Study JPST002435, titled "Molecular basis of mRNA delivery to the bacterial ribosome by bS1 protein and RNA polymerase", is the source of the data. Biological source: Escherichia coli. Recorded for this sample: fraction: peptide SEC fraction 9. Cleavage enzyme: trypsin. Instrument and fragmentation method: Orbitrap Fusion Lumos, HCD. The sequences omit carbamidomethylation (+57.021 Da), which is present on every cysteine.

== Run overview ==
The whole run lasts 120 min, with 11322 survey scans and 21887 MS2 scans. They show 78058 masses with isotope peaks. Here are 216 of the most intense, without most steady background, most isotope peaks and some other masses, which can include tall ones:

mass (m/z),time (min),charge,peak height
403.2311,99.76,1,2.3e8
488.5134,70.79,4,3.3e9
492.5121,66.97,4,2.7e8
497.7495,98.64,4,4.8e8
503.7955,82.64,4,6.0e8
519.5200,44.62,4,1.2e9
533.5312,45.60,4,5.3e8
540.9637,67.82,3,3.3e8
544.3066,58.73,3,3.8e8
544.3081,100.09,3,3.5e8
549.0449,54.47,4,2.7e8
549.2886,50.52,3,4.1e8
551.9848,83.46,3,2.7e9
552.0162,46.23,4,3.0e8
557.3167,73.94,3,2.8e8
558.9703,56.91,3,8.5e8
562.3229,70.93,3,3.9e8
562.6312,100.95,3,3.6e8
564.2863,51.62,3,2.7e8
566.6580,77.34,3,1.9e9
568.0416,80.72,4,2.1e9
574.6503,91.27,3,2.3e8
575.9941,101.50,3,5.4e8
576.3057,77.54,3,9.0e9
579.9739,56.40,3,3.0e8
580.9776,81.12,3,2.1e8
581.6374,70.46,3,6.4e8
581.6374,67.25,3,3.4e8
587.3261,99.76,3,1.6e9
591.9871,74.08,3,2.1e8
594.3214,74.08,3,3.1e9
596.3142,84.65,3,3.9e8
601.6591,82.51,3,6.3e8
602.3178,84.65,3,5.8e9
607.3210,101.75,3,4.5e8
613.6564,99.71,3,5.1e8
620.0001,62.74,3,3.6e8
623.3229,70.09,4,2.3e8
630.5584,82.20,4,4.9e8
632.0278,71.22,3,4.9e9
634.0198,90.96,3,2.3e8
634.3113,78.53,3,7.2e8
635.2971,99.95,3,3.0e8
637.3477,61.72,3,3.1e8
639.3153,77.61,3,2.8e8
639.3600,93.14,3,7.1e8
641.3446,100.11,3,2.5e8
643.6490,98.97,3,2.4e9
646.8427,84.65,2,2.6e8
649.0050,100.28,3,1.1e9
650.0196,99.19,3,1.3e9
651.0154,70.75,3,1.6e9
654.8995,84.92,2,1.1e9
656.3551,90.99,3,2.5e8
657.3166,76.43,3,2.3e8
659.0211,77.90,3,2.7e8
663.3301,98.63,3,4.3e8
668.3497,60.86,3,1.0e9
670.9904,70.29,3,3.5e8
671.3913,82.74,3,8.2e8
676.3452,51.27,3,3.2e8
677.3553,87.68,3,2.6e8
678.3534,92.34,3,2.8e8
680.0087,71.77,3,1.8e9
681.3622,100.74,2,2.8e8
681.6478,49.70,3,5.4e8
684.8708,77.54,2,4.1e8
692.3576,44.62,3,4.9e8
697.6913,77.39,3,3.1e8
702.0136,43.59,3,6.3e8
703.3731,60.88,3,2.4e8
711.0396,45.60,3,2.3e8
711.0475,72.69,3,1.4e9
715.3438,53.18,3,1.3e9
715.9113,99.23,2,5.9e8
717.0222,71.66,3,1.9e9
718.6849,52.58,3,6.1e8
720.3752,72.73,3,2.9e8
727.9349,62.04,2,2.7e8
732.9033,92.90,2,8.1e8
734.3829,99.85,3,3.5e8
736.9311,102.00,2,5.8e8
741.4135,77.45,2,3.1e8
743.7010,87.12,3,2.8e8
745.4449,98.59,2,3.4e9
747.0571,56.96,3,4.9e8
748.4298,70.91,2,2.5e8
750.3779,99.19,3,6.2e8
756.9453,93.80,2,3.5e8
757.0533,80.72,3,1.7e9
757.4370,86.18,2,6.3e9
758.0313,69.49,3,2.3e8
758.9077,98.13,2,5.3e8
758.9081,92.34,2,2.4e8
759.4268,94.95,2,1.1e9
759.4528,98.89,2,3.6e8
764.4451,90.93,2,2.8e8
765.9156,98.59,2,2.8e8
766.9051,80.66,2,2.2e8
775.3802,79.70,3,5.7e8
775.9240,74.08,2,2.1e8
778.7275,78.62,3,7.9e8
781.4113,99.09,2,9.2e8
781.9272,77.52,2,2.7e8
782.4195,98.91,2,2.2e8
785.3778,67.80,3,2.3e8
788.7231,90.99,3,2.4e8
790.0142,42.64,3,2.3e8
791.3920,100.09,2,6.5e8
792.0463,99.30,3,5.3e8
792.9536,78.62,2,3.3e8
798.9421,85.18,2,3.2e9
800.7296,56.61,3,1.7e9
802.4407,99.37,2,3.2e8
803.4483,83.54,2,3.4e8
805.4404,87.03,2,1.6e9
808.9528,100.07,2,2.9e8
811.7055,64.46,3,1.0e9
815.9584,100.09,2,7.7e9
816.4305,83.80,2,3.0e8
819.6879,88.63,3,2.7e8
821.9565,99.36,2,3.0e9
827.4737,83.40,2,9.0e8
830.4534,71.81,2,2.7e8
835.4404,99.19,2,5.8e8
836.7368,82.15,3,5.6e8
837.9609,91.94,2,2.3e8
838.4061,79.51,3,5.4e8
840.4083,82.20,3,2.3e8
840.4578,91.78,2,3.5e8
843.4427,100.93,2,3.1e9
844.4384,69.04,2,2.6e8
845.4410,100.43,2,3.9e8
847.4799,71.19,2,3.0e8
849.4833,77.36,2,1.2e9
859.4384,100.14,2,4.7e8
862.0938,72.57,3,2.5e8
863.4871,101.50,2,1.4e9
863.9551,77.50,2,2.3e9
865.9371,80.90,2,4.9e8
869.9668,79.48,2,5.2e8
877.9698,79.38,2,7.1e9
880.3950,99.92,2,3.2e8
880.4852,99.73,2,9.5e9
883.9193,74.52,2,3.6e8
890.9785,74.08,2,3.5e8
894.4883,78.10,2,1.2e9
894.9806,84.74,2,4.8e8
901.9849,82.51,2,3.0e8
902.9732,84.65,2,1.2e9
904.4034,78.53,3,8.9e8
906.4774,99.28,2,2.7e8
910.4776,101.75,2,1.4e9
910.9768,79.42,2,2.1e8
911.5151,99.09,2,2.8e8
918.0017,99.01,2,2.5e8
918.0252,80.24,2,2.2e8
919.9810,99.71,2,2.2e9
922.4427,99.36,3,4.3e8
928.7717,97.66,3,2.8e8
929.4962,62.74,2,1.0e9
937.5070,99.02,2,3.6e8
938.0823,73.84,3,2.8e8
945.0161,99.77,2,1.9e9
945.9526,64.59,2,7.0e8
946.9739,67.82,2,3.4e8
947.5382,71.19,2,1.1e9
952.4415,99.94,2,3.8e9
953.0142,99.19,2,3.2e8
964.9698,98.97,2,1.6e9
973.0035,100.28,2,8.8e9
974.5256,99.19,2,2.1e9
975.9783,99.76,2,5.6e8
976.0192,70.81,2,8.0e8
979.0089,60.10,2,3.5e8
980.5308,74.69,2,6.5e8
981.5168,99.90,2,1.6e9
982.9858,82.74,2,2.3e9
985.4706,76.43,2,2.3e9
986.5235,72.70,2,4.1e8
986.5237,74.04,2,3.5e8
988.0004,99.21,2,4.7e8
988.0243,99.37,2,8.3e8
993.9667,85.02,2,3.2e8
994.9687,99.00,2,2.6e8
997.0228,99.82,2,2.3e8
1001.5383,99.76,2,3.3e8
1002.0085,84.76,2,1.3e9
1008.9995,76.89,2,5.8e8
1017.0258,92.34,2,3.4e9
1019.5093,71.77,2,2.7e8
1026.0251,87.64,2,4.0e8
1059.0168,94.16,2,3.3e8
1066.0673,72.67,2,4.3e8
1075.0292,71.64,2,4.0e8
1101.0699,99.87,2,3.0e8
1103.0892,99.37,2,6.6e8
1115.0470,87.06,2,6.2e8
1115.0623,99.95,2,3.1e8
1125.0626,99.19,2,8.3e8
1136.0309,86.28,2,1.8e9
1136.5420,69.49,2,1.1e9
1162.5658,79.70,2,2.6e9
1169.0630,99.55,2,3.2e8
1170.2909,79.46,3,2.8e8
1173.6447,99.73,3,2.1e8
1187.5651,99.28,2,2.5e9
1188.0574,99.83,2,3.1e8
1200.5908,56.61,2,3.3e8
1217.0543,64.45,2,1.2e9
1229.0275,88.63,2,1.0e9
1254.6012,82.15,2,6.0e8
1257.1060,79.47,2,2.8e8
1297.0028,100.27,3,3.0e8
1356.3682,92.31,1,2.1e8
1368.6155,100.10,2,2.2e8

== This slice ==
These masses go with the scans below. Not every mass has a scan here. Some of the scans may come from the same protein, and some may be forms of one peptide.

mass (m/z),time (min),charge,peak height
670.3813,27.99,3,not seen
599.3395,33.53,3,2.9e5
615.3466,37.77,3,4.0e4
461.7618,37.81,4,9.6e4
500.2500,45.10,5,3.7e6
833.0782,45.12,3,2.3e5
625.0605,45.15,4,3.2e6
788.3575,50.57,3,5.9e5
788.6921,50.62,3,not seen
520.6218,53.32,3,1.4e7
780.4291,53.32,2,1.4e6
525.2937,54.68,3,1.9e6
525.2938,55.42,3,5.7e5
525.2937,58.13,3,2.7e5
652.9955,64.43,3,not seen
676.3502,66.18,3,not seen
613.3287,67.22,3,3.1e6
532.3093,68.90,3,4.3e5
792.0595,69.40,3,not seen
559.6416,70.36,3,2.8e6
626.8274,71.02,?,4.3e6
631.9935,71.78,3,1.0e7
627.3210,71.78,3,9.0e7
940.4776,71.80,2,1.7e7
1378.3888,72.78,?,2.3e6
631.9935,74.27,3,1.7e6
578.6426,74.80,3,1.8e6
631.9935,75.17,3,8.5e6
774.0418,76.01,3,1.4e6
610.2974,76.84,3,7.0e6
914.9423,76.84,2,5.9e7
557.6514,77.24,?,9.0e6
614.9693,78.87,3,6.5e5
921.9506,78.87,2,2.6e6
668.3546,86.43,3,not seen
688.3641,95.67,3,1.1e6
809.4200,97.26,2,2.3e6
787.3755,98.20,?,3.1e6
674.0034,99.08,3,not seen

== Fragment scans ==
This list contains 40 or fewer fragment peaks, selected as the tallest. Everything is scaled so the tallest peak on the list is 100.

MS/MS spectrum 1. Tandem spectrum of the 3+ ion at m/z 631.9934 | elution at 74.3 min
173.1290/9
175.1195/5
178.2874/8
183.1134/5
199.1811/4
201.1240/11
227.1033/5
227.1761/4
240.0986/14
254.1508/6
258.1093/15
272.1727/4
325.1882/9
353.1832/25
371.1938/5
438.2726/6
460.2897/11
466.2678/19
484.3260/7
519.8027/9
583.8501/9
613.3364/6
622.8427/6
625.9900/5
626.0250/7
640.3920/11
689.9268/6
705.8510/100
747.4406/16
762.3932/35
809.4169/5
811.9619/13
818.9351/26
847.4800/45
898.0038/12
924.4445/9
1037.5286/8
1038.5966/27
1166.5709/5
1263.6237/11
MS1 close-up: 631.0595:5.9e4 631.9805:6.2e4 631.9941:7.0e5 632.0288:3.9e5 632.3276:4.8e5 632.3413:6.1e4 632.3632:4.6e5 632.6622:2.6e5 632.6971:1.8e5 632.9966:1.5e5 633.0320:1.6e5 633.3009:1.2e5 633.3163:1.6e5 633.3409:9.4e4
Suggested sequence: unknown

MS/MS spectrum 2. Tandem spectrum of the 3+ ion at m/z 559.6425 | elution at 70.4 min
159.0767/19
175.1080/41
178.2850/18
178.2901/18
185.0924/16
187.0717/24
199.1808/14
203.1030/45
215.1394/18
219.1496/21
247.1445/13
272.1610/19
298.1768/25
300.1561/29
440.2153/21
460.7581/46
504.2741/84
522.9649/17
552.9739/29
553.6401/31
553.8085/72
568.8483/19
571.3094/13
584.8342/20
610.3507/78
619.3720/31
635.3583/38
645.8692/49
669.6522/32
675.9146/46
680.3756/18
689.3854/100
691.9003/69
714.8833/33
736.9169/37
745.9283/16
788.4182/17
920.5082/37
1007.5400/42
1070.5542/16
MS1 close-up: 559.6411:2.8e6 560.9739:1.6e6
Suggested sequence: DALSALVSPLQAHAQR 90%
Interpreted peaks:
mz,ion
920.5082,y8
460.7581,y8 2+
1007.5400,y9 +S
504.2741,y9 2+
553.8085,y10 2+ +V
610.3507,y11 2+ +L
645.8692,y12 2+ +A
689.3854,y13 2+ +S
745.9283,y14 2+ +L
187.0717,b2 +DA
300.1561,b3 +L
571.3094,b6 +SAL
680.3756,y13-H2O 2+
736.9169,y14-H2O 2+
440.2153,b5-H2O
159.0767,a2
272.1610,a3
553.6401,p-H2O 3+
185.0924,int SP
298.1768,int SPL

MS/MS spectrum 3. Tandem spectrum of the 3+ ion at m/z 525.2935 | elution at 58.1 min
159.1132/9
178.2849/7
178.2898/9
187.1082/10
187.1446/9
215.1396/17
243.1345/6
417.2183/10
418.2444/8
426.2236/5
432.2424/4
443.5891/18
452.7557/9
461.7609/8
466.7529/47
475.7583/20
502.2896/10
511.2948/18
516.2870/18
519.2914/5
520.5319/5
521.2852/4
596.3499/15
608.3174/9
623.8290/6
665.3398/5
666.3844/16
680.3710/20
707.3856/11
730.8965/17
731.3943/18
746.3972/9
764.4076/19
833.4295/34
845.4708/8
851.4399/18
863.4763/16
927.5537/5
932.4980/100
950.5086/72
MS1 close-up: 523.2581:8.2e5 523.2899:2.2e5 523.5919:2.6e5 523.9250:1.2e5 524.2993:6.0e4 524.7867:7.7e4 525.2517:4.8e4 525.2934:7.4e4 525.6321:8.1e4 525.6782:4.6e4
Suggested sequence: ITLNMGVGE(+14.02)AIADKK 25%; alternatively ITLNMGVGEAIAD(+14.02)KK 10%; alternatively another sequence or form 65%
The peaks do not settle the modification site.
Interpreted peaks, taking the likeliest candidate:
mz,ion
845.4708,y8
623.8290,y12 2+
680.3710,y13 2+ +L
730.8965,y14 2+ +T
215.1396,b2 +IT
187.1082,y3-NH3 2+
187.1446,a2
519.2914,p-H2O 3+
731.3943,y14 2+ 13C

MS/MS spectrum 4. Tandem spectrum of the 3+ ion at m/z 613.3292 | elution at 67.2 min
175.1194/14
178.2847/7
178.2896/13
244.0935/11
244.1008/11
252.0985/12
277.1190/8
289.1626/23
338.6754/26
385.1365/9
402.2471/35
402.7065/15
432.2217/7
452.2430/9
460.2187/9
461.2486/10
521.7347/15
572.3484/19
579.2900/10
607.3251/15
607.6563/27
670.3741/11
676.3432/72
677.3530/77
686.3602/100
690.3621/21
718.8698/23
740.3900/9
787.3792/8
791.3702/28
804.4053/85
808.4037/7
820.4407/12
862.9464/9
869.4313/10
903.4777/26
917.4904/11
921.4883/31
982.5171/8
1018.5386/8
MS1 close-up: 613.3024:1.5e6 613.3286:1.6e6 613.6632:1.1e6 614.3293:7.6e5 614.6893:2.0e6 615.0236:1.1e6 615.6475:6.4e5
Suggested sequence: not identified

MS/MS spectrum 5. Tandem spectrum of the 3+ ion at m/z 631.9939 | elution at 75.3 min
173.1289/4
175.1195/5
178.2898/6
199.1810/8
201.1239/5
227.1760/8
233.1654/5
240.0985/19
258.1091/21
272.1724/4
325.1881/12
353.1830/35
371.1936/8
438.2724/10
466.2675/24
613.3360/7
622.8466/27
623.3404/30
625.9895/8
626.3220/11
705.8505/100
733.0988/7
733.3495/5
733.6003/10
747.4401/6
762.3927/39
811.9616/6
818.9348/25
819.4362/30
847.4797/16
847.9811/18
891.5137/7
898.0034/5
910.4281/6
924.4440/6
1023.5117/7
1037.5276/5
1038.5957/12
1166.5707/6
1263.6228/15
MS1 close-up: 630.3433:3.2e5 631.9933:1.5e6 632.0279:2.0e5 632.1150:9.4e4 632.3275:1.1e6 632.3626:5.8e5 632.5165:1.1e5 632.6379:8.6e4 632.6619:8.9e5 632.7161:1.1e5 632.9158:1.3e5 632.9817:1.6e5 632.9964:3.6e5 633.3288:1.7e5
Suggested sequence: not identified

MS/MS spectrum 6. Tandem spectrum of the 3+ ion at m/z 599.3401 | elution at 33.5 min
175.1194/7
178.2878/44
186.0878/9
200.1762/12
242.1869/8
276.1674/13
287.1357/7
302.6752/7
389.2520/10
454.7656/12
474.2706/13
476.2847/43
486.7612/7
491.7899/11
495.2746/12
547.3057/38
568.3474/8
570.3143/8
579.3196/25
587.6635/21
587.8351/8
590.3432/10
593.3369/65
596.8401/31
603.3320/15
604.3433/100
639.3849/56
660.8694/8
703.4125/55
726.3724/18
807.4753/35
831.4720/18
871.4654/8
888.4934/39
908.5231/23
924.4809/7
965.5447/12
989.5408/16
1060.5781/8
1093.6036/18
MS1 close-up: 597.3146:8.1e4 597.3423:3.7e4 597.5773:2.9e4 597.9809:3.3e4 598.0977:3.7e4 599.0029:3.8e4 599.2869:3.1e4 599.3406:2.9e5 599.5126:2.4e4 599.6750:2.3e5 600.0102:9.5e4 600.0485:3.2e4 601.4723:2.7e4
Suggested sequence: KPAVATAPATGQVQSLTR 99%
Interpreted peaks:
mz,ion
175.1194,y1 +R
276.1674,y2 +T
389.2520,y3 +L
476.2847,y4 +S
604.3433,y5 +Q
302.6752,y5 2+
703.4125,y6 +V
831.4720,y7 +Q
888.4934,y8 +G
989.5408,y9 +T
495.2746,y9 2+
1060.5781,y10 +A
579.3196,y11 2+ +P
568.3474,b6
639.3849,b7 +A
807.4753,b9 +PA
908.5231,b10 +T
454.7656,b10 2+
965.5447,b11 +G
1093.6036,b12 +Q
547.3057,b12 2+
596.8401,b13 2+ +V
660.8694,b14 2+ +Q
871.4654,y8-NH3
486.7612,y9-NH3 2+
570.3143,y11-H2O 2+
474.2706,b11-H2O 2+
587.8351,b13-H2O 2+
593.3369,p-H2O 3+
186.0878,int GQ
287.1357,int TGQ

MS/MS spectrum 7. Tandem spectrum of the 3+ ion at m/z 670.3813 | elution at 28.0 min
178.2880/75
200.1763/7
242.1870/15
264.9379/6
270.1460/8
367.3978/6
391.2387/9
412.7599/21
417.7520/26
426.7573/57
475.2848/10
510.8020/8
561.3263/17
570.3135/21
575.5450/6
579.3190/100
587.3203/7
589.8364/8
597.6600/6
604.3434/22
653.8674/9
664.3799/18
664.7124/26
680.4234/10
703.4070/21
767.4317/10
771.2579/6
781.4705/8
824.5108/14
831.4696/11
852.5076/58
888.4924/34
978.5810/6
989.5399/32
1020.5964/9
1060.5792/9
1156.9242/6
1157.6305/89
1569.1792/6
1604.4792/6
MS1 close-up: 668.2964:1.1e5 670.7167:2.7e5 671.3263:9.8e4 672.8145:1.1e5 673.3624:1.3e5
Compared with scan 6, the neutral mass is about 213.12 Da heavier. Shared peaks include scan 6's y5, y6, y7, y8, y9, y10 and y11 2+. Shifted by that mass, divided by the ion's charge: scan 6's b6 to 781.4705 (b8 here), b7 to 852.5076 (b9 here), b9 to 1020.5964 (b11 here), b10 2+ to 561.3263 (b12 2+ here), b12 2+ to 653.8674 (b14 2+ here).
Suggested sequence: GRKPAVATAPATGQVQSLTR 99%
Interpreted peaks:
mz,ion
604.3434,y5
703.4070,y6 +V
831.4696,y7 +Q
888.4924,y8 +G
989.5399,y9 +T
1060.5792,y10 +A
1157.6305,y11 +P
579.3190,y11 2+
680.4234,b7
781.4705,b8 +T
391.2387,b8 2+
852.5076,b9 +A
426.7573,b9 2+
475.2848,b10 2+ +P
1020.5964,b11 +A
510.8020,b11 2+
561.3263,b12 2+ +T
589.8364,b13 2+ +G
653.8674,b14 2+ +Q
767.4317,b16 2+ +VQ
587.3203,y5-NH3
570.3135,y11-H2O 2+
417.7520,b9-H2O 2+
824.5108,a9
664.3799,p-H2O 3+
664.7124,p-NH3 3+
270.1460,int TAP

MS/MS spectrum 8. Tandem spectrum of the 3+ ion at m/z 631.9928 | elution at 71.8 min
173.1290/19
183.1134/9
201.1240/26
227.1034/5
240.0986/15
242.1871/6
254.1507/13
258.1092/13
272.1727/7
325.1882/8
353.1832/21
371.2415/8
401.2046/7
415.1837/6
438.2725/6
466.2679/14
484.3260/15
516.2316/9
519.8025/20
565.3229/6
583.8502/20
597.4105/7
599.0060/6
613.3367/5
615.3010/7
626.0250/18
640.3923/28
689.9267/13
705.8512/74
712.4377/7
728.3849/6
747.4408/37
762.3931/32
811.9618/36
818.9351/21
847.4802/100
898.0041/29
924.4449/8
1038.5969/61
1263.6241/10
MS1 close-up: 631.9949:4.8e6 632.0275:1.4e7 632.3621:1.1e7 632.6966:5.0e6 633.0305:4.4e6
Suggested sequence: EQIIFPEID(+14.02)YDKVDR 15%; alternatively EQIIFPEIDYD(+14.02)KVDR 10%; alternatively EQIIFPEIDYDKVD(+14.02)R 10%; alternatively another sequence or form 65%
The peaks do not settle the modification site.
Interpreted peaks, taking the likeliest candidate:
mz,ion
924.4449,y7
1263.6241,y10 +PEI
705.8512,y11 2+ +F
762.3931,y12 2+ +I
818.9351,y13 2+ +I
258.1092,b2 +EQ
240.0986,b2-H2O
353.1832,b3-H2O
466.2679,b4-H2O
613.3367,b5-H2O

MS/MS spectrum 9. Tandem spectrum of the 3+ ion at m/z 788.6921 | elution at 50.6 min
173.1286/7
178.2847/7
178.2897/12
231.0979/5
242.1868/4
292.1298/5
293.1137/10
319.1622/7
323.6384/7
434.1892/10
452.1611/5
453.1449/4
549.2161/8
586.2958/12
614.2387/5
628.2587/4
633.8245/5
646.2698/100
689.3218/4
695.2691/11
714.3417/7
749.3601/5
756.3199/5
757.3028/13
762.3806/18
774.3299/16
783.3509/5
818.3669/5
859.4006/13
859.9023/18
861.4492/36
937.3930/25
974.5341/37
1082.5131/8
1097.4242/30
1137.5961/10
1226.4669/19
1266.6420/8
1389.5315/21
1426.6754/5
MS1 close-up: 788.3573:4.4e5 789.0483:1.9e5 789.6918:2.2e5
Suggested sequence: VKENAGYVIYECYQPDDGDK selected as M+1 99%
Interpreted peaks:
mz,ion
319.1622,y3 +GDK
434.1892,y4 +D
549.2161,y5 +D
646.2698,y6 +P
323.6384,y6 2+
774.3299,y7 +Q
937.3930,y8 +Y
1097.4242,y9 +C
1226.4669,y10 +E
1389.5315,y11 +Y
695.2691,y11 2+
762.3806,b7
861.4492,b8 +V
974.5341,b9 +I
1137.5961,b10 +Y
1266.6420,b11 +E
633.8245,b11 2+
1426.6754,b12 +C
859.4006,b14 2+ +YQ
628.2587,y6-H2O
756.3199,y7-H2O
757.3028,y7-NH3
292.1298,int YQ
293.1137,int YE
452.1611,int CYQ
453.1449,int YEC
859.9023,b14 2+ 13C

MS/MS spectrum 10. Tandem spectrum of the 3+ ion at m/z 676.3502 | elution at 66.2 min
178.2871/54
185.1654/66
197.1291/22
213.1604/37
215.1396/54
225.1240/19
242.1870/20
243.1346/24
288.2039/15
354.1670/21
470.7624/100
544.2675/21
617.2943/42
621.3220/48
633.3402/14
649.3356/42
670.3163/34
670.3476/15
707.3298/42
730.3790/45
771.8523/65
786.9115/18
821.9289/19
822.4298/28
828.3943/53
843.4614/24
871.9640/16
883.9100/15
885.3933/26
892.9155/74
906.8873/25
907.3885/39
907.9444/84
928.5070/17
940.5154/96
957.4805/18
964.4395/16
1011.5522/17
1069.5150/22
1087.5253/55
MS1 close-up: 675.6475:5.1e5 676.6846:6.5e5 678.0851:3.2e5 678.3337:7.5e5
Suggested sequence: LVE(+14.02)YHQMTAPLIGYYSK 35%; alternatively another sequence or form 65%
Interpreted peaks:
mz,ion
617.2943,y5
730.3790,y6 +I
843.4614,y7 +L
940.5154,y8 +P
470.7624,y8 2+
1011.5522,y9 +A
907.9444,y15 2+
957.4805,y16 2+ +V
213.1604,b2 +LV
1087.5253,b9
544.2675,b9 2+
649.3356,b11 2+ +PL
1069.5150,b9-H2O
185.1654,a2
670.3476,p-H2O 3+
215.1396,int VE(+14.02)-CO
225.1240,int VE(+14.02)-H2O
243.1346,int VE(+14.02)

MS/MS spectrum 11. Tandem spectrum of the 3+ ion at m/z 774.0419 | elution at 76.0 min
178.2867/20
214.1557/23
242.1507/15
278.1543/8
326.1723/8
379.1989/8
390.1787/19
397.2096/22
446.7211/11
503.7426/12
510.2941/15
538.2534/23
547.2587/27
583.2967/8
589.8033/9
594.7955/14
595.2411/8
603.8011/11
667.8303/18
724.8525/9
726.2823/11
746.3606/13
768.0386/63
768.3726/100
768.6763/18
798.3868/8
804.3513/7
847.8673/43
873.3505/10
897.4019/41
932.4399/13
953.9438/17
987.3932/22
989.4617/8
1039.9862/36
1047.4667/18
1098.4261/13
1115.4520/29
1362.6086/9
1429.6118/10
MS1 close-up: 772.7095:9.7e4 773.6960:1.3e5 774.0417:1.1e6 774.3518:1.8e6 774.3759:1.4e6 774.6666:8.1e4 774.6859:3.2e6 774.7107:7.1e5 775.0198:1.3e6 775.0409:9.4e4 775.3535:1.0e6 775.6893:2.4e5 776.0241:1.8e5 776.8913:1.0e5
Suggested sequence: QITALVSNMDSLDWYNGAHGK 99%
Interpreted peaks:
mz,ion
583.2967,y6
746.3606,y7 +Y
932.4399,y8 +W
1047.4667,y9 +D
1362.6086,y12 +DSL
804.3513,y14 2+ +NM
847.8673,y15 2+ +S
897.4019,y16 2+ +V
953.9438,y17 2+ +L
989.4617,y18 2+ +A
1039.9862,y19 2+ +T
242.1507,b2 +QI
326.1723,b3-NH3
397.2096,b4-NH3
510.2941,b5-NH3
214.1557,a2
768.0386,p-H2O 3+
768.3726,p-NH3 3+
Probable co-eluting peptide: HFIDHEINSIQNFMSDDMK, 3+, precursor 774.35. Ions: y2 278.1543, y5 595.2411, y6 726.2823, y7 873.3505, y8 987.3932, y9 1115.4520, y12 1429.6118

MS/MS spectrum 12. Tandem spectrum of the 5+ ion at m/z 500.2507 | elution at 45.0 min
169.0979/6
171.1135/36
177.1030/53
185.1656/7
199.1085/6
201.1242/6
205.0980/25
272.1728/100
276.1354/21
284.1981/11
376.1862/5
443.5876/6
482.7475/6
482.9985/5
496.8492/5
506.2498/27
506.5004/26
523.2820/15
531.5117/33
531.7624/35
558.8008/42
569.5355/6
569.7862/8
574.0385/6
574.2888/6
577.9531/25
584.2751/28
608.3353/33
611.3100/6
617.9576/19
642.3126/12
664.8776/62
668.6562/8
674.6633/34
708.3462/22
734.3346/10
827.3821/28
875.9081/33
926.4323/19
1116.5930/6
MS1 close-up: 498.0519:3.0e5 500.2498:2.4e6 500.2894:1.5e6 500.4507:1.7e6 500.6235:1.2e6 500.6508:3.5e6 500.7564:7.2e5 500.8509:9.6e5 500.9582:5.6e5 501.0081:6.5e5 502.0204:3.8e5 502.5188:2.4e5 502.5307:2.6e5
Suggested sequence: GFAVTPPELTKDDERYPGHDPR 90%
Interpreted peaks:
mz,ion
272.1728,y2 +PR
376.1862,y9 3+
642.3126,y16 3+
674.6633,y17 3+ +P
708.3462,y18 3+ +T
205.0980,b2 +GF
276.1354,b3 +A
506.2498,y4-H2O
734.3346,y12-NH3 2+
177.1030,a2
496.8492,p-NH3 5+

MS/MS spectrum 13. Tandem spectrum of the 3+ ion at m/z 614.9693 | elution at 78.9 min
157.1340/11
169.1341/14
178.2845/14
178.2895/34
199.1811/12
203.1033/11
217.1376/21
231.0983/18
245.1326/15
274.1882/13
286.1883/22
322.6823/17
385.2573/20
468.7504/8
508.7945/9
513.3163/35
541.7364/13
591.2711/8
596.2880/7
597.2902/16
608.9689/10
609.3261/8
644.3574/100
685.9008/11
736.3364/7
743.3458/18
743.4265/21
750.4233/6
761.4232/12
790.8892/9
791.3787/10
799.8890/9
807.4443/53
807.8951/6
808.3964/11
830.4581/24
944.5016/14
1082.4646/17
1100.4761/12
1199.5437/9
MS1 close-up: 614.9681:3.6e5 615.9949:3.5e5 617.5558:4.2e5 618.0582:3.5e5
Suggested sequence: LMTEFNYNSVMQVPR(+14.02) 90%
Interpreted peaks:
mz,ion
286.1883,y2 +PR(+14.02)
385.2573,y3 +V
513.3163,y4 +Q
644.3574,y5 +M
322.6823,y5 2+
743.4265,y6 +V
830.4581,y7 +S
944.5016,y8 +N
799.8890,y13 2+
245.1326,b2 +LM
736.3364,b6
1100.4761,b9 +YNS
1199.5437,b10 +V
790.8892,y13-H2O 2+
791.3787,y13-NH3 2+
1082.4646,b9-H2O
217.1376,a2
608.9689,p-H2O 3+
203.1033,int TE-CO
231.0983,int TE

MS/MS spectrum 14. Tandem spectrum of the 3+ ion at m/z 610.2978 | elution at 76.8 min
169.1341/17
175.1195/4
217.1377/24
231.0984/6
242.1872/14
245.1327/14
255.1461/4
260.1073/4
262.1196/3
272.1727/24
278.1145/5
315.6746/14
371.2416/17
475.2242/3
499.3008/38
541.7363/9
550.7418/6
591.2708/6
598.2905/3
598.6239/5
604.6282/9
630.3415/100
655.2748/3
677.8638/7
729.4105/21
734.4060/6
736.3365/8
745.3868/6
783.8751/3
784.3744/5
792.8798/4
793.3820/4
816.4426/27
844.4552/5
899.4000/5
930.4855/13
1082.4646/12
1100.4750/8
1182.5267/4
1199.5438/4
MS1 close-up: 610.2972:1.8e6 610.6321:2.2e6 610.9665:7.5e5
Relative to scan 13, this peptide measures about 14.01 Da lighter. Recurring here: that scan's b2, b6, b9 and b10. Shifted by that mass, divided by the ion's charge: scan 13's y2 to 272.1727, y3 to 371.2416, y4 to 499.3008, y5 to 630.3415, y5 2+ to 315.6746.
Suggested sequence: LMTEFNYNSVMQVPR 99%
Interpreted peaks:
mz,ion
175.1195,y1 +R
272.1727,y2 +P
371.2416,y3 +V
499.3008,y4 +Q
630.3415,y5 +M
315.6746,y5 2+
729.4105,y6 +V
816.4426,y7 +S
930.4855,y8 +N
792.8798,y13 2+
245.1327,b2 +LM
475.2242,b4 +TE
736.3365,b6 +FN
899.4000,b7 +Y
1100.4750,b9 +NS
1199.5438,b10 +V
255.1461,y2-NH3
783.8751,y13-H2O 2+
784.3744,y13-NH3 2+
1082.4646,b9-H2O
1182.5267,b10-NH3
217.1377,a2
604.6282,p-NH3 3+
231.0984,int TE
260.1073,int MQ
262.1196,int FN
278.1145,int NY
793.3820,y13 2+ 13C

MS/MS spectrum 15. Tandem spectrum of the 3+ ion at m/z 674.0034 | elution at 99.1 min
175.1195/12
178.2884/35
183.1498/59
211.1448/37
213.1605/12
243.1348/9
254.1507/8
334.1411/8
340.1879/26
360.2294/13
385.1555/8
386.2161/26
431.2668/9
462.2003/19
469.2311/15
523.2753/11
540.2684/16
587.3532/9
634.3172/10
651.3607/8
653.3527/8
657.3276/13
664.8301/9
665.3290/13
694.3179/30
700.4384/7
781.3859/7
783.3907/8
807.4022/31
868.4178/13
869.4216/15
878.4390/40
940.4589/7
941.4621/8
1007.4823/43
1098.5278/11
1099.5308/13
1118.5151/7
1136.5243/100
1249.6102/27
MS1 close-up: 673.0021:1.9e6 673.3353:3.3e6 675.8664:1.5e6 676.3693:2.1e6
Suggested sequence: (-17.03)-QLCFMQHIIETLHPGGR 90%
Interpreted peaks:
mz,ion
175.1195,y1 +R
386.2161,y4 +PGG
523.2753,y5 +H
385.1555,b3 +(-17.03)-QLC
1136.5243,b9-H2O

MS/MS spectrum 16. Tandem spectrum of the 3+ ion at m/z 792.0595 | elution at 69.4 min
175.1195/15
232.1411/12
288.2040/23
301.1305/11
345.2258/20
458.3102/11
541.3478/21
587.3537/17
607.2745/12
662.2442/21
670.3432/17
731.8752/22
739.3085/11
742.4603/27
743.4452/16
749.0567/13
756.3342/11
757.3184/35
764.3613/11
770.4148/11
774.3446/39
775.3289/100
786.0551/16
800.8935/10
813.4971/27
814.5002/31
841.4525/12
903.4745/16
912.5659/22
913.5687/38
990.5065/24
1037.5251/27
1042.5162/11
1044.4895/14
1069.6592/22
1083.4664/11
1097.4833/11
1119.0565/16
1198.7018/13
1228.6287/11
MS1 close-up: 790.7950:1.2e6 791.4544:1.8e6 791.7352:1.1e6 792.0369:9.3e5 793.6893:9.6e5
Suggested sequence: HYFGINWDRDVATPEVADIR 60%; alternatively another sequence or form 40%
Interpreted peaks:
mz,ion
175.1195,y1 +R
288.2040,y2 +I
1037.5251,y18 2+
1119.0565,y19 2+ +Y
301.1305,b2 +HY
786.0551,p-H2O 3+

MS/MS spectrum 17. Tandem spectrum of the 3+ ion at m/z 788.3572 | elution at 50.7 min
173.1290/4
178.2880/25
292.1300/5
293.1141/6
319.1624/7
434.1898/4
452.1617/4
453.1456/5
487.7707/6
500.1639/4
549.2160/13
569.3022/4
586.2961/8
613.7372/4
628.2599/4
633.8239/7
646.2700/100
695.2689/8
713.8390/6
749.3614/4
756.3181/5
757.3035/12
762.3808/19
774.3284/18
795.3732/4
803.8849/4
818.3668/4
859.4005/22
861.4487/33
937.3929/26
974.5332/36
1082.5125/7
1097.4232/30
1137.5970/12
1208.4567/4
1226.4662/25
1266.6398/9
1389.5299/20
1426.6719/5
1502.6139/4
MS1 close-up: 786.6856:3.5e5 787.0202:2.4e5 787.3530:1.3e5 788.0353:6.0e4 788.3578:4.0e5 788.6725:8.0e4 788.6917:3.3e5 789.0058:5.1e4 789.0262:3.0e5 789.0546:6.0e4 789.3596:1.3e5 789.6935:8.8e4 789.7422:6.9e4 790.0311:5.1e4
Suggested sequence: VKENAGYVIYECYQPDDGDK 99%
Interpreted peaks:
mz,ion
319.1624,y3 +GDK
434.1898,y4 +D
549.2160,y5 +D
646.2700,y6 +P
774.3284,y7 +Q
937.3929,y8 +Y
1097.4232,y9 +C
1226.4662,y10 +E
613.7372,y10 2+
1389.5299,y11 +Y
695.2689,y11 2+
1502.6139,y12 +I
762.3808,b7
861.4487,b8 +V
974.5332,b9 +I
487.7707,b9 2+
1137.5970,b10 +Y
569.3022,b10 2+
1266.6398,b11 +E
633.8239,b11 2+
1426.6719,b12 +C
713.8390,b12 2+
795.3732,b13 2+ +Y
859.4005,b14 2+ +Q
628.2599,y6-H2O
756.3181,y7-H2O
757.3035,y7-NH3
1208.4567,y10-H2O
292.1300,int YQ
293.1141,int YE
452.1617,int CYQ
453.1456,int YEC
500.1639,int PDDGD

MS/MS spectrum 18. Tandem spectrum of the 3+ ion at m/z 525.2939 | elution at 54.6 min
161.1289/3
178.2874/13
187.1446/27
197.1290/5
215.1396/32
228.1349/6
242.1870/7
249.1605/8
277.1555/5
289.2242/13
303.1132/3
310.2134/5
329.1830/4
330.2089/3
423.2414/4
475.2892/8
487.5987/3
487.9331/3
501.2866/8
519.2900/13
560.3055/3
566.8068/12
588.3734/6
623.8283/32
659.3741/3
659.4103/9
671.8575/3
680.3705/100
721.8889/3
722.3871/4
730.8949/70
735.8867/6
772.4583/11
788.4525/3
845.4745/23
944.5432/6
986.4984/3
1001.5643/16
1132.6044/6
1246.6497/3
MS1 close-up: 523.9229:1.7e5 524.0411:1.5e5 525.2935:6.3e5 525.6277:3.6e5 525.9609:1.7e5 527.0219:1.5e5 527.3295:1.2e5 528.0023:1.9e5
Suggested sequence: ITLNMGVGEAIADK(+14.02)K 60%; alternatively ITLNMGVGEAIADKK(+14.02) 25%; alternatively another sequence or form 15%
The peaks do not settle the modification site.
Interpreted peaks, taking the likeliest candidate:
mz,ion
289.2242,y2 +K(+14.02)K
475.2892,y4 +AD
588.3734,y5 +I
659.4103,y6 +A
330.2089,y6 2+
788.4525,y7 +E
845.4745,y8 +G
423.2414,y8 2+
944.5432,y9 +V
1001.5643,y10 +G
501.2866,y10 2+
1132.6044,y11 +M
566.8068,y11 2+
1246.6497,y12 +N
623.8283,y12 2+
680.3705,y13 2+ +L
730.8949,y14 2+ +T
487.5987,y14 3+
215.1396,b2 +IT
986.4984,b10
671.8575,y13-NH3 2+
721.8889,y14-H2O 2+
722.3871,y14-NH3 2+
197.1290,b2-H2O
310.2134,b3-H2O
187.1446,a2
519.2900,p-H2O 3+
228.1349,int LN
303.1132,int NMG
329.1830,int TLN
487.9331,y14 3+ 13C

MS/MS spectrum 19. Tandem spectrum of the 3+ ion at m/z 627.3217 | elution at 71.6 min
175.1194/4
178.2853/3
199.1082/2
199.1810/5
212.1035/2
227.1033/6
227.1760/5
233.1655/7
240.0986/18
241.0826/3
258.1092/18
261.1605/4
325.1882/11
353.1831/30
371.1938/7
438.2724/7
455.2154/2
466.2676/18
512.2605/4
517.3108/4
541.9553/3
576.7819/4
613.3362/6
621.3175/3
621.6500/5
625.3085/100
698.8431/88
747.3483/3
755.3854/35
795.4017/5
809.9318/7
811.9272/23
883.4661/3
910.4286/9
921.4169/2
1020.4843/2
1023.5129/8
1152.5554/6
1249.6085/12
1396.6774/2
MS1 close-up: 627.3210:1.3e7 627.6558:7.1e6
Suggested sequence: EQIIFPEIDYDKVDR 99%
Interpreted peaks:
mz,ion
175.1194,y1 +R
517.3108,y4 +KVD
795.4017,y6 +YD
910.4286,y7 +D
1023.5129,y8 +I
512.2605,y8 2+
1152.5554,y9 +E
576.7819,y9 2+
1249.6085,y10 +P
625.3085,y10 2+
1396.6774,y11 +F
698.8431,y11 2+
755.3854,y12 2+ +I
811.9272,y13 2+ +I
258.1092,b2 +EQ
371.1938,b3 +I
240.0986,b2-H2O
241.0826,b2-NH3
353.1831,b3-H2O
466.2676,b4-H2O
613.3362,b5-H2O
621.3175,p-H2O 3+
621.6500,p-NH3 3+
199.1082,int PE-CO
199.1810,int II-CO
227.1033,int PE
227.1760,int II
233.1655,int IF-CO
261.1605,int IF
455.2154,int PEID

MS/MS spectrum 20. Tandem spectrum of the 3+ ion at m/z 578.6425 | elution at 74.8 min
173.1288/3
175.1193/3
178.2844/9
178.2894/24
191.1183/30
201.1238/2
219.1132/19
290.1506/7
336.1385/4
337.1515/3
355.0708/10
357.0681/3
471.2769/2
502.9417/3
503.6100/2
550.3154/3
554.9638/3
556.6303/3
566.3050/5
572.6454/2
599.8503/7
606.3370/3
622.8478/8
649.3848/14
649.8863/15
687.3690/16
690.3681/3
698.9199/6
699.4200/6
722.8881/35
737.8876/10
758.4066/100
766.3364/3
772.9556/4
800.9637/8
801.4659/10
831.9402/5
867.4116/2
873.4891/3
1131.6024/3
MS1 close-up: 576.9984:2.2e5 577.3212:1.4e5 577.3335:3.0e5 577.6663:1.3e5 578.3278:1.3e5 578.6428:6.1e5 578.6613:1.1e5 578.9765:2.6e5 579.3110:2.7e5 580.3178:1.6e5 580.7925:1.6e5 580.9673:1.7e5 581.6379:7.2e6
Suggested sequence: AFAAELTEALRDEGLK 90%
Interpreted peaks:
mz,ion
1131.6024,y10
566.3050,y10 2+
622.8478,y11 2+ +L
687.3690,y12 2+ +E
722.8881,y13 2+ +A
758.4066,y14 2+ +A
831.9402,y15 2+ +F
554.9638,y15 3+
219.1132,b2 +AF
290.1506,b3 +A
191.1183,a2

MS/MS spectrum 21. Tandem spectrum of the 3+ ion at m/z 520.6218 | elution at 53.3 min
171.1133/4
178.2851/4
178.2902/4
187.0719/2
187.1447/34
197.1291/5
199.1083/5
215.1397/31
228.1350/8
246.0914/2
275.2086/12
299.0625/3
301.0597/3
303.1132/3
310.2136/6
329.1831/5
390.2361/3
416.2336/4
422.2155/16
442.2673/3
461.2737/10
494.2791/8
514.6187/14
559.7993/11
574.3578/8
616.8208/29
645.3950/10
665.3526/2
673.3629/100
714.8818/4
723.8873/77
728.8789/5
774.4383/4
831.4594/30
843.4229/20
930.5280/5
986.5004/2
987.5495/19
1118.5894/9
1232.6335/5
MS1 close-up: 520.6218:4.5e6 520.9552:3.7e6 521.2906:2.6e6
Suggested sequence: ITLNMGVGEAIADKK 99%
Interpreted peaks:
mz,ion
275.2086,y2 +KK
390.2361,y3 +D
461.2737,y4 +A
574.3578,y5 +I
645.3950,y6 +A
774.4383,y7 +E
831.4594,y8 +G
416.2336,y8 2+
930.5280,y9 +V
987.5495,y10 +G
494.2791,y10 2+
1118.5894,y11 +M
559.7993,y11 2+
1232.6335,y12 +N
616.8208,y12 2+
673.3629,y13 2+ +L
723.8873,y14 2+ +T
215.1397,b2 +IT
442.2673,b4 +LN
986.5004,b10
714.8818,y14-H2O 2+
197.1291,b2-H2O
310.2136,b3-H2O
187.1447,a2
514.6187,p-H2O 3+
187.0719,int GE
228.1350,int LN
246.0914,int NM
303.1132,int NMG
329.1831,int TLN

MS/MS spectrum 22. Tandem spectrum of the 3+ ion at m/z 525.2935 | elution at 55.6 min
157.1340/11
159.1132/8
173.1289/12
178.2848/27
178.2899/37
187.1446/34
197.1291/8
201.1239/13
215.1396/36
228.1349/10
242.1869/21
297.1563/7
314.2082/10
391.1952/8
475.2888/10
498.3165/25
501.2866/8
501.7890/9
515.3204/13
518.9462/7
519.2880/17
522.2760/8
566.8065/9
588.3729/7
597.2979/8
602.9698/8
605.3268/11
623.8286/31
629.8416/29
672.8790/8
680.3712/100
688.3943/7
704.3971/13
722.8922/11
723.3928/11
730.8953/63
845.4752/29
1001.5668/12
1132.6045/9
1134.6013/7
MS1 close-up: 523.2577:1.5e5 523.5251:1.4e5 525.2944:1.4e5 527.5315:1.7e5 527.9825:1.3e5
Suggested sequence: unknown

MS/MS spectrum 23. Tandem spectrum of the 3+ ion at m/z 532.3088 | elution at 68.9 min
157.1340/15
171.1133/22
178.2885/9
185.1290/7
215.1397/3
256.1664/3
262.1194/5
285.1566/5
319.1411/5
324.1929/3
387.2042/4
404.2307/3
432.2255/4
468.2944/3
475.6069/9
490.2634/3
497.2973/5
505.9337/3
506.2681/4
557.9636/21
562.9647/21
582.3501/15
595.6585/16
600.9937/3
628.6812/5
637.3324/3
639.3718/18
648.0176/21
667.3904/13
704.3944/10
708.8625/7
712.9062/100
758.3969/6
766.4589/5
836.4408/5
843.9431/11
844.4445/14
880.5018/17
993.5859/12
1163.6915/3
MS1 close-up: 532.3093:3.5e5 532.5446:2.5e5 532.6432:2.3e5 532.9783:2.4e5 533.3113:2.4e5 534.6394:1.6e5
Suggested sequence: AVFNGLINVAQHAIK 99%
Interpreted peaks:
mz,ion
468.2944,y4
667.3904,y6 +AQ
766.4589,y7 +V
880.5018,y8 +N
993.5859,y9 +I
497.2973,y9 2+
1163.6915,y11 +GL
582.3501,y11 2+
639.3718,y12 2+ +N
712.9062,y13 2+ +F
475.6069,y13 3+
171.1133,b2 +AV
432.2255,b4 +FN
704.3944,y13-NH3 2+
404.2307,a4
157.1340,int AI-CO
185.1290,int AI
262.1194,int FN
285.1566,int NGL
319.1411,int FNG

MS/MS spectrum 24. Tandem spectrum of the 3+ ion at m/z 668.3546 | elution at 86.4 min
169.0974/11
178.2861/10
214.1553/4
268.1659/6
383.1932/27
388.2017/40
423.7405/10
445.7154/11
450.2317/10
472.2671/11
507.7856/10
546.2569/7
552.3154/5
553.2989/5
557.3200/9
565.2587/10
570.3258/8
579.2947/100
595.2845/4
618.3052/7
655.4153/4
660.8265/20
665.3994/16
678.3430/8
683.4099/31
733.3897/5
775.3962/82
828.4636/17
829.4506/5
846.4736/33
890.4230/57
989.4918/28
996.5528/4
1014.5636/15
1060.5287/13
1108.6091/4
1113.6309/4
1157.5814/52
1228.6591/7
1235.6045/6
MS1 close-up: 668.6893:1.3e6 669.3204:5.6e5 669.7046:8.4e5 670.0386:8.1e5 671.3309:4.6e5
Suggested sequence: QIASLGIYPAVDPLDSTSR 99%
Interpreted peaks:
mz,ion
450.2317,y4
565.2587,y5 +D
678.3430,y6 +L
775.3962,y7 +P
388.2017,y7 2+
890.4230,y8 +D
445.7154,y8 2+
989.4918,y9 +V
1060.5287,y10 +A
1157.5814,y11 +P
579.2947,y11 2+
660.8265,y12 2+ +Y
570.3258,b6
683.4099,b7 +I
846.4736,b8 +Y
1014.5636,b10 +PA
1113.6309,b11 +V
1228.6591,b12 +D
383.1932,b4-NH3
552.3154,b6-H2O
553.2989,b6-NH3
665.3994,b7-H2O
828.4636,b8-H2O
829.4506,b8-NH3
996.5528,b10-H2O
214.1553,a2
655.4153,a7
169.0974,int PA
268.1659,int PAV

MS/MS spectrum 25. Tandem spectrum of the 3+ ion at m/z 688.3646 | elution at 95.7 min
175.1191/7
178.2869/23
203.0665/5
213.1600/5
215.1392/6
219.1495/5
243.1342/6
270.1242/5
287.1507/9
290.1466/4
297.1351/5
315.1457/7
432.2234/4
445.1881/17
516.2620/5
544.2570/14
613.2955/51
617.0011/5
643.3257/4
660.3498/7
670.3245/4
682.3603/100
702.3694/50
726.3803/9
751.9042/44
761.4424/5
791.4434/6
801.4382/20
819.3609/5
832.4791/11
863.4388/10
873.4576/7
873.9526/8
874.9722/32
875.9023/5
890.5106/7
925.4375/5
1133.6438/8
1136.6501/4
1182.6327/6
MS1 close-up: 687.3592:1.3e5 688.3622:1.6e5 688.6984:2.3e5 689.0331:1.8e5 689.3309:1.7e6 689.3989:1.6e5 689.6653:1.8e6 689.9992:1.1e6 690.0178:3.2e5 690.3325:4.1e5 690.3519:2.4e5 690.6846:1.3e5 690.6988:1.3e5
Suggested sequence: QWFVVGELLQHLPPEDR 99%
Interpreted peaks:
mz,ion
175.1191,y1 +R
290.1466,y2 +D
613.2955,y5 +PPE
726.3803,y6 +L
863.4388,y7 +H
432.2234,y7 2+
702.3694,y12 2+
751.9042,y13 2+ +V
801.4382,y14 2+ +V
874.9722,y15 2+ +F
315.1457,b2 +QW
660.3498,b5 +FVV
297.1351,b2-H2O
445.1881,b3-NH3
544.2570,b4-NH3
643.3257,b5-NH3
1182.6327,b10-H2O
287.1507,a2
682.3603,p-H2O 3+
215.1392,int EL-CO
243.1342,int EL

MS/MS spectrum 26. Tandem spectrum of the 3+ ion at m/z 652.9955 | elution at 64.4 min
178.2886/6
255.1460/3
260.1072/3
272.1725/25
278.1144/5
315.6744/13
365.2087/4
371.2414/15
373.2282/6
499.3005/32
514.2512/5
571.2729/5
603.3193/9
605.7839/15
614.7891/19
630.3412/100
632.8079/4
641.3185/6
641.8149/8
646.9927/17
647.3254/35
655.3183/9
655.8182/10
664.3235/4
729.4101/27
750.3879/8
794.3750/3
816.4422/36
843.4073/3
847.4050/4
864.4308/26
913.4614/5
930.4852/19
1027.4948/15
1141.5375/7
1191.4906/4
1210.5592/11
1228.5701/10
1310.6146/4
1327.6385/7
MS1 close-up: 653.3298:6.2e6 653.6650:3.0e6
Relative to scan 14, this peptide measures about 128.09 Da heavier. Shared peaks include scan 14's y2, y3, y4, y5, y5 2+, y6, y7 and y8. Shifted by that mass: that scan's b2 to 373.2282 (b3 here), b4 to 603.3193 (b5 here), b6 to 864.4308 (b7 here), b7 to 1027.4948 (b8 here), b9 to 1228.5701 (b10 here).
Suggested sequence: KLMTEFNYNSVMQVPR 99%
Interpreted peaks:
mz,ion
272.1725,y2 +PR
371.2414,y3 +V
499.3005,y4 +Q
630.3412,y5 +M
315.6744,y5 2+
729.4101,y6 +V
365.2087,y6 2+
816.4422,y7 +S
930.4852,y8 +N
373.2282,b3 +KLM
603.3193,b5 +TE
750.3879,b6 +F
864.4308,b7 +N
1027.4948,b8 +Y
514.2512,b8 2+
1141.5375,b9 +N
571.2729,b9 2+
1228.5701,b10 +S
614.7891,b10 2+
1327.6385,b11 +V
664.3235,b11 2+
843.4073,b14 2+ +MQV
255.1460,y2-NH3
913.4614,y8-NH3
847.4050,b7-NH3
1210.5592,b10-H2O
605.7839,b10-H2O 2+
1310.6146,b11-NH3
655.3183,b11-H2O 2+
646.9927,p-H2O 3+
647.3254,p-NH3 3+
260.1072,int MQ
278.1144,int NY
655.8182,b11-H2O 2+ 13C

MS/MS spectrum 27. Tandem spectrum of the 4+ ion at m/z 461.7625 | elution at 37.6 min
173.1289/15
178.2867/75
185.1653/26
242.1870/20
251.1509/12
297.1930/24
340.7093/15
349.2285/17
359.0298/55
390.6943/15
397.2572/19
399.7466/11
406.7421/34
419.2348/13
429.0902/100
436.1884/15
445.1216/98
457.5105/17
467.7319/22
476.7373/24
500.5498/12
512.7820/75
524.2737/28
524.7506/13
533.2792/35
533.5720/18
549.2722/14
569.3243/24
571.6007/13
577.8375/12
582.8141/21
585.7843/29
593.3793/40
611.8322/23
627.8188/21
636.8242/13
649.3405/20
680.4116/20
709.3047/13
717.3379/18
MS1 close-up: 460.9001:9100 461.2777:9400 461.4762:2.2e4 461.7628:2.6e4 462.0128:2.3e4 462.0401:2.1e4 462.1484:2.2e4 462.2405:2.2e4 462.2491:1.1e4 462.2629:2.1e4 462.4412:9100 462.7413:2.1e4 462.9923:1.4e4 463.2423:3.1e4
Suggested sequence: GLHAYTHATLVSPVHLK 90%
Interpreted peaks:
mz,ion
397.2572,y3 +HLK
593.3793,y5 +PV
297.1930,y5 2+
680.4116,y6 +S
340.7093,y6 2+
419.2348,y15 4+
390.6943,b7 2+
476.7373,b9 2+ +AT
533.2792,b10 2+ +L
582.8141,b11 2+ +V
242.1870,y2-H2O
467.7319,b9-H2O 2+
524.2737,b10-H2O 2+

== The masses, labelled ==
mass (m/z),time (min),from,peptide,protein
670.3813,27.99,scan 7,GRKPAVATAPATGQVQSLTR,iclR
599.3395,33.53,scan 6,KPAVATAPATGQVQSLTR,iclR
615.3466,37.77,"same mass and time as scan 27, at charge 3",GLHAYTHATLVSPVHLK,iclR
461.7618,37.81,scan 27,GLHAYTHATLVSPVHLK,iclR
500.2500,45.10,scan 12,GFAVTPPELTKDDERYPGHDPR,gpmA
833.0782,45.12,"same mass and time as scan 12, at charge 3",GFAVTPPELTKDDERYPGHDPR,gpmA
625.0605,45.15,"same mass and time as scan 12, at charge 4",GFAVTPPELTKDDERYPGHDPR,gpmA
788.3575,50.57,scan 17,VKENAGYVIYECYQPDDGDK,rlmM
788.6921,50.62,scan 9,VKENAGYVIYECYQPDDGDK selected as M+1,rlmM
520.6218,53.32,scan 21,ITLNMGVGEAIADKK,rplE
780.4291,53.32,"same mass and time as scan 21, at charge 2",ITLNMGVGEAIADKK,rplE
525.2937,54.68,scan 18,ITLNMGVGEAIADK(+14.02)K (site uncertain),rplE
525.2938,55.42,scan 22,unknown,-
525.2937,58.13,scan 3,ITLNMGVGE(+14.02)AIADKK (only a guess),"rplE, if the peptide is right"
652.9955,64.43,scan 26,KLMTEFNYNSVMQVPR,rplE
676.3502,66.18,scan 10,LVE(+14.02)YHQMTAPLIGYYSK (only a guess),"adk, if the peptide is right"
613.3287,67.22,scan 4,unknown,-
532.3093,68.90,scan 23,AVFNGLINVAQHAIK,sufD
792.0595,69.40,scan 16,HYFGINWDRDVATPEVADIR (uncertain),"proS, if the peptide is right"
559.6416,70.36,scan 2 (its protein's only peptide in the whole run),DALSALVSPLQAHAQR,nanK (rests on one peptide)
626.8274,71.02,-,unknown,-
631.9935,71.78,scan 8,EQIIFPEID(+14.02)YDKVDR (only a guess),"rplE, if the peptide is right"
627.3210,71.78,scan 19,EQIIFPEIDYDKVDR,rplE
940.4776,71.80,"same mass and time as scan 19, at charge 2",EQIIFPEIDYDKVDR,rplE
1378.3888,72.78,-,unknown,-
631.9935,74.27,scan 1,unknown,-
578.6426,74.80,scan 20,AFAAELTEALRDEGLK,sufD
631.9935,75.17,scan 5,unknown,-
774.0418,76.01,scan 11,QITALVSNMDSLDWYNGAHGK,hsdM
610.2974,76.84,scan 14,LMTEFNYNSVMQVPR,rplE
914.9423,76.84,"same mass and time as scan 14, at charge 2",LMTEFNYNSVMQVPR,rplE
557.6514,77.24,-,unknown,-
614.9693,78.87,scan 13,LMTEFNYNSVMQVPR(+14.02),rplE
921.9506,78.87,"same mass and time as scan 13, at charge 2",LMTEFNYNSVMQVPR(+14.02),rplE
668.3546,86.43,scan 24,QIASLGIYPAVDPLDSTSR,atpD
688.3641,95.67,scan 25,QWFVVGELLQHLPPEDR,rlmM
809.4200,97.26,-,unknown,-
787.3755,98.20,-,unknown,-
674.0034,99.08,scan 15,(-17.03)-QLCFMQHIIETLHPGGR,hsdM

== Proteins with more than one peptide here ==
- Scans 6, 7 and 27: 3 peptides of Transcriptional repressor IclR (iclR, P16528). These scans cover residues 10-29 and 182-198 of its 274 residues.
- Scans 9, 17 and 25: 2 peptides of Ribosomal RNA large subunit methyltransferase M (rlmM, P0ADR7). These scans cover residues 35-54 and 69-85 of its 366 residues.
- Scans 11 and 15: 2 peptides of Type I restriction enzyme EcoKI methylase subunit (hsdM, P08957). These scans cover residues 102-122 and 289-305 of its 529 residues.
- Scans 13, 14, 18, 19, 21 and 26: 4 peptides of Large ribosomal subunit protein uL5 (rplE, P62401). These scans cover residues 15-30, 34-48 and 134-148 of its 179 residues. Scans 3 and 8 may belong here too.
- Scans 20 and 23: 2 peptides of Iron-sulfur cluster assembly protein SufD (sufD, P77689). These scans cover residues 311-325 and 392-407 of its 423 residues.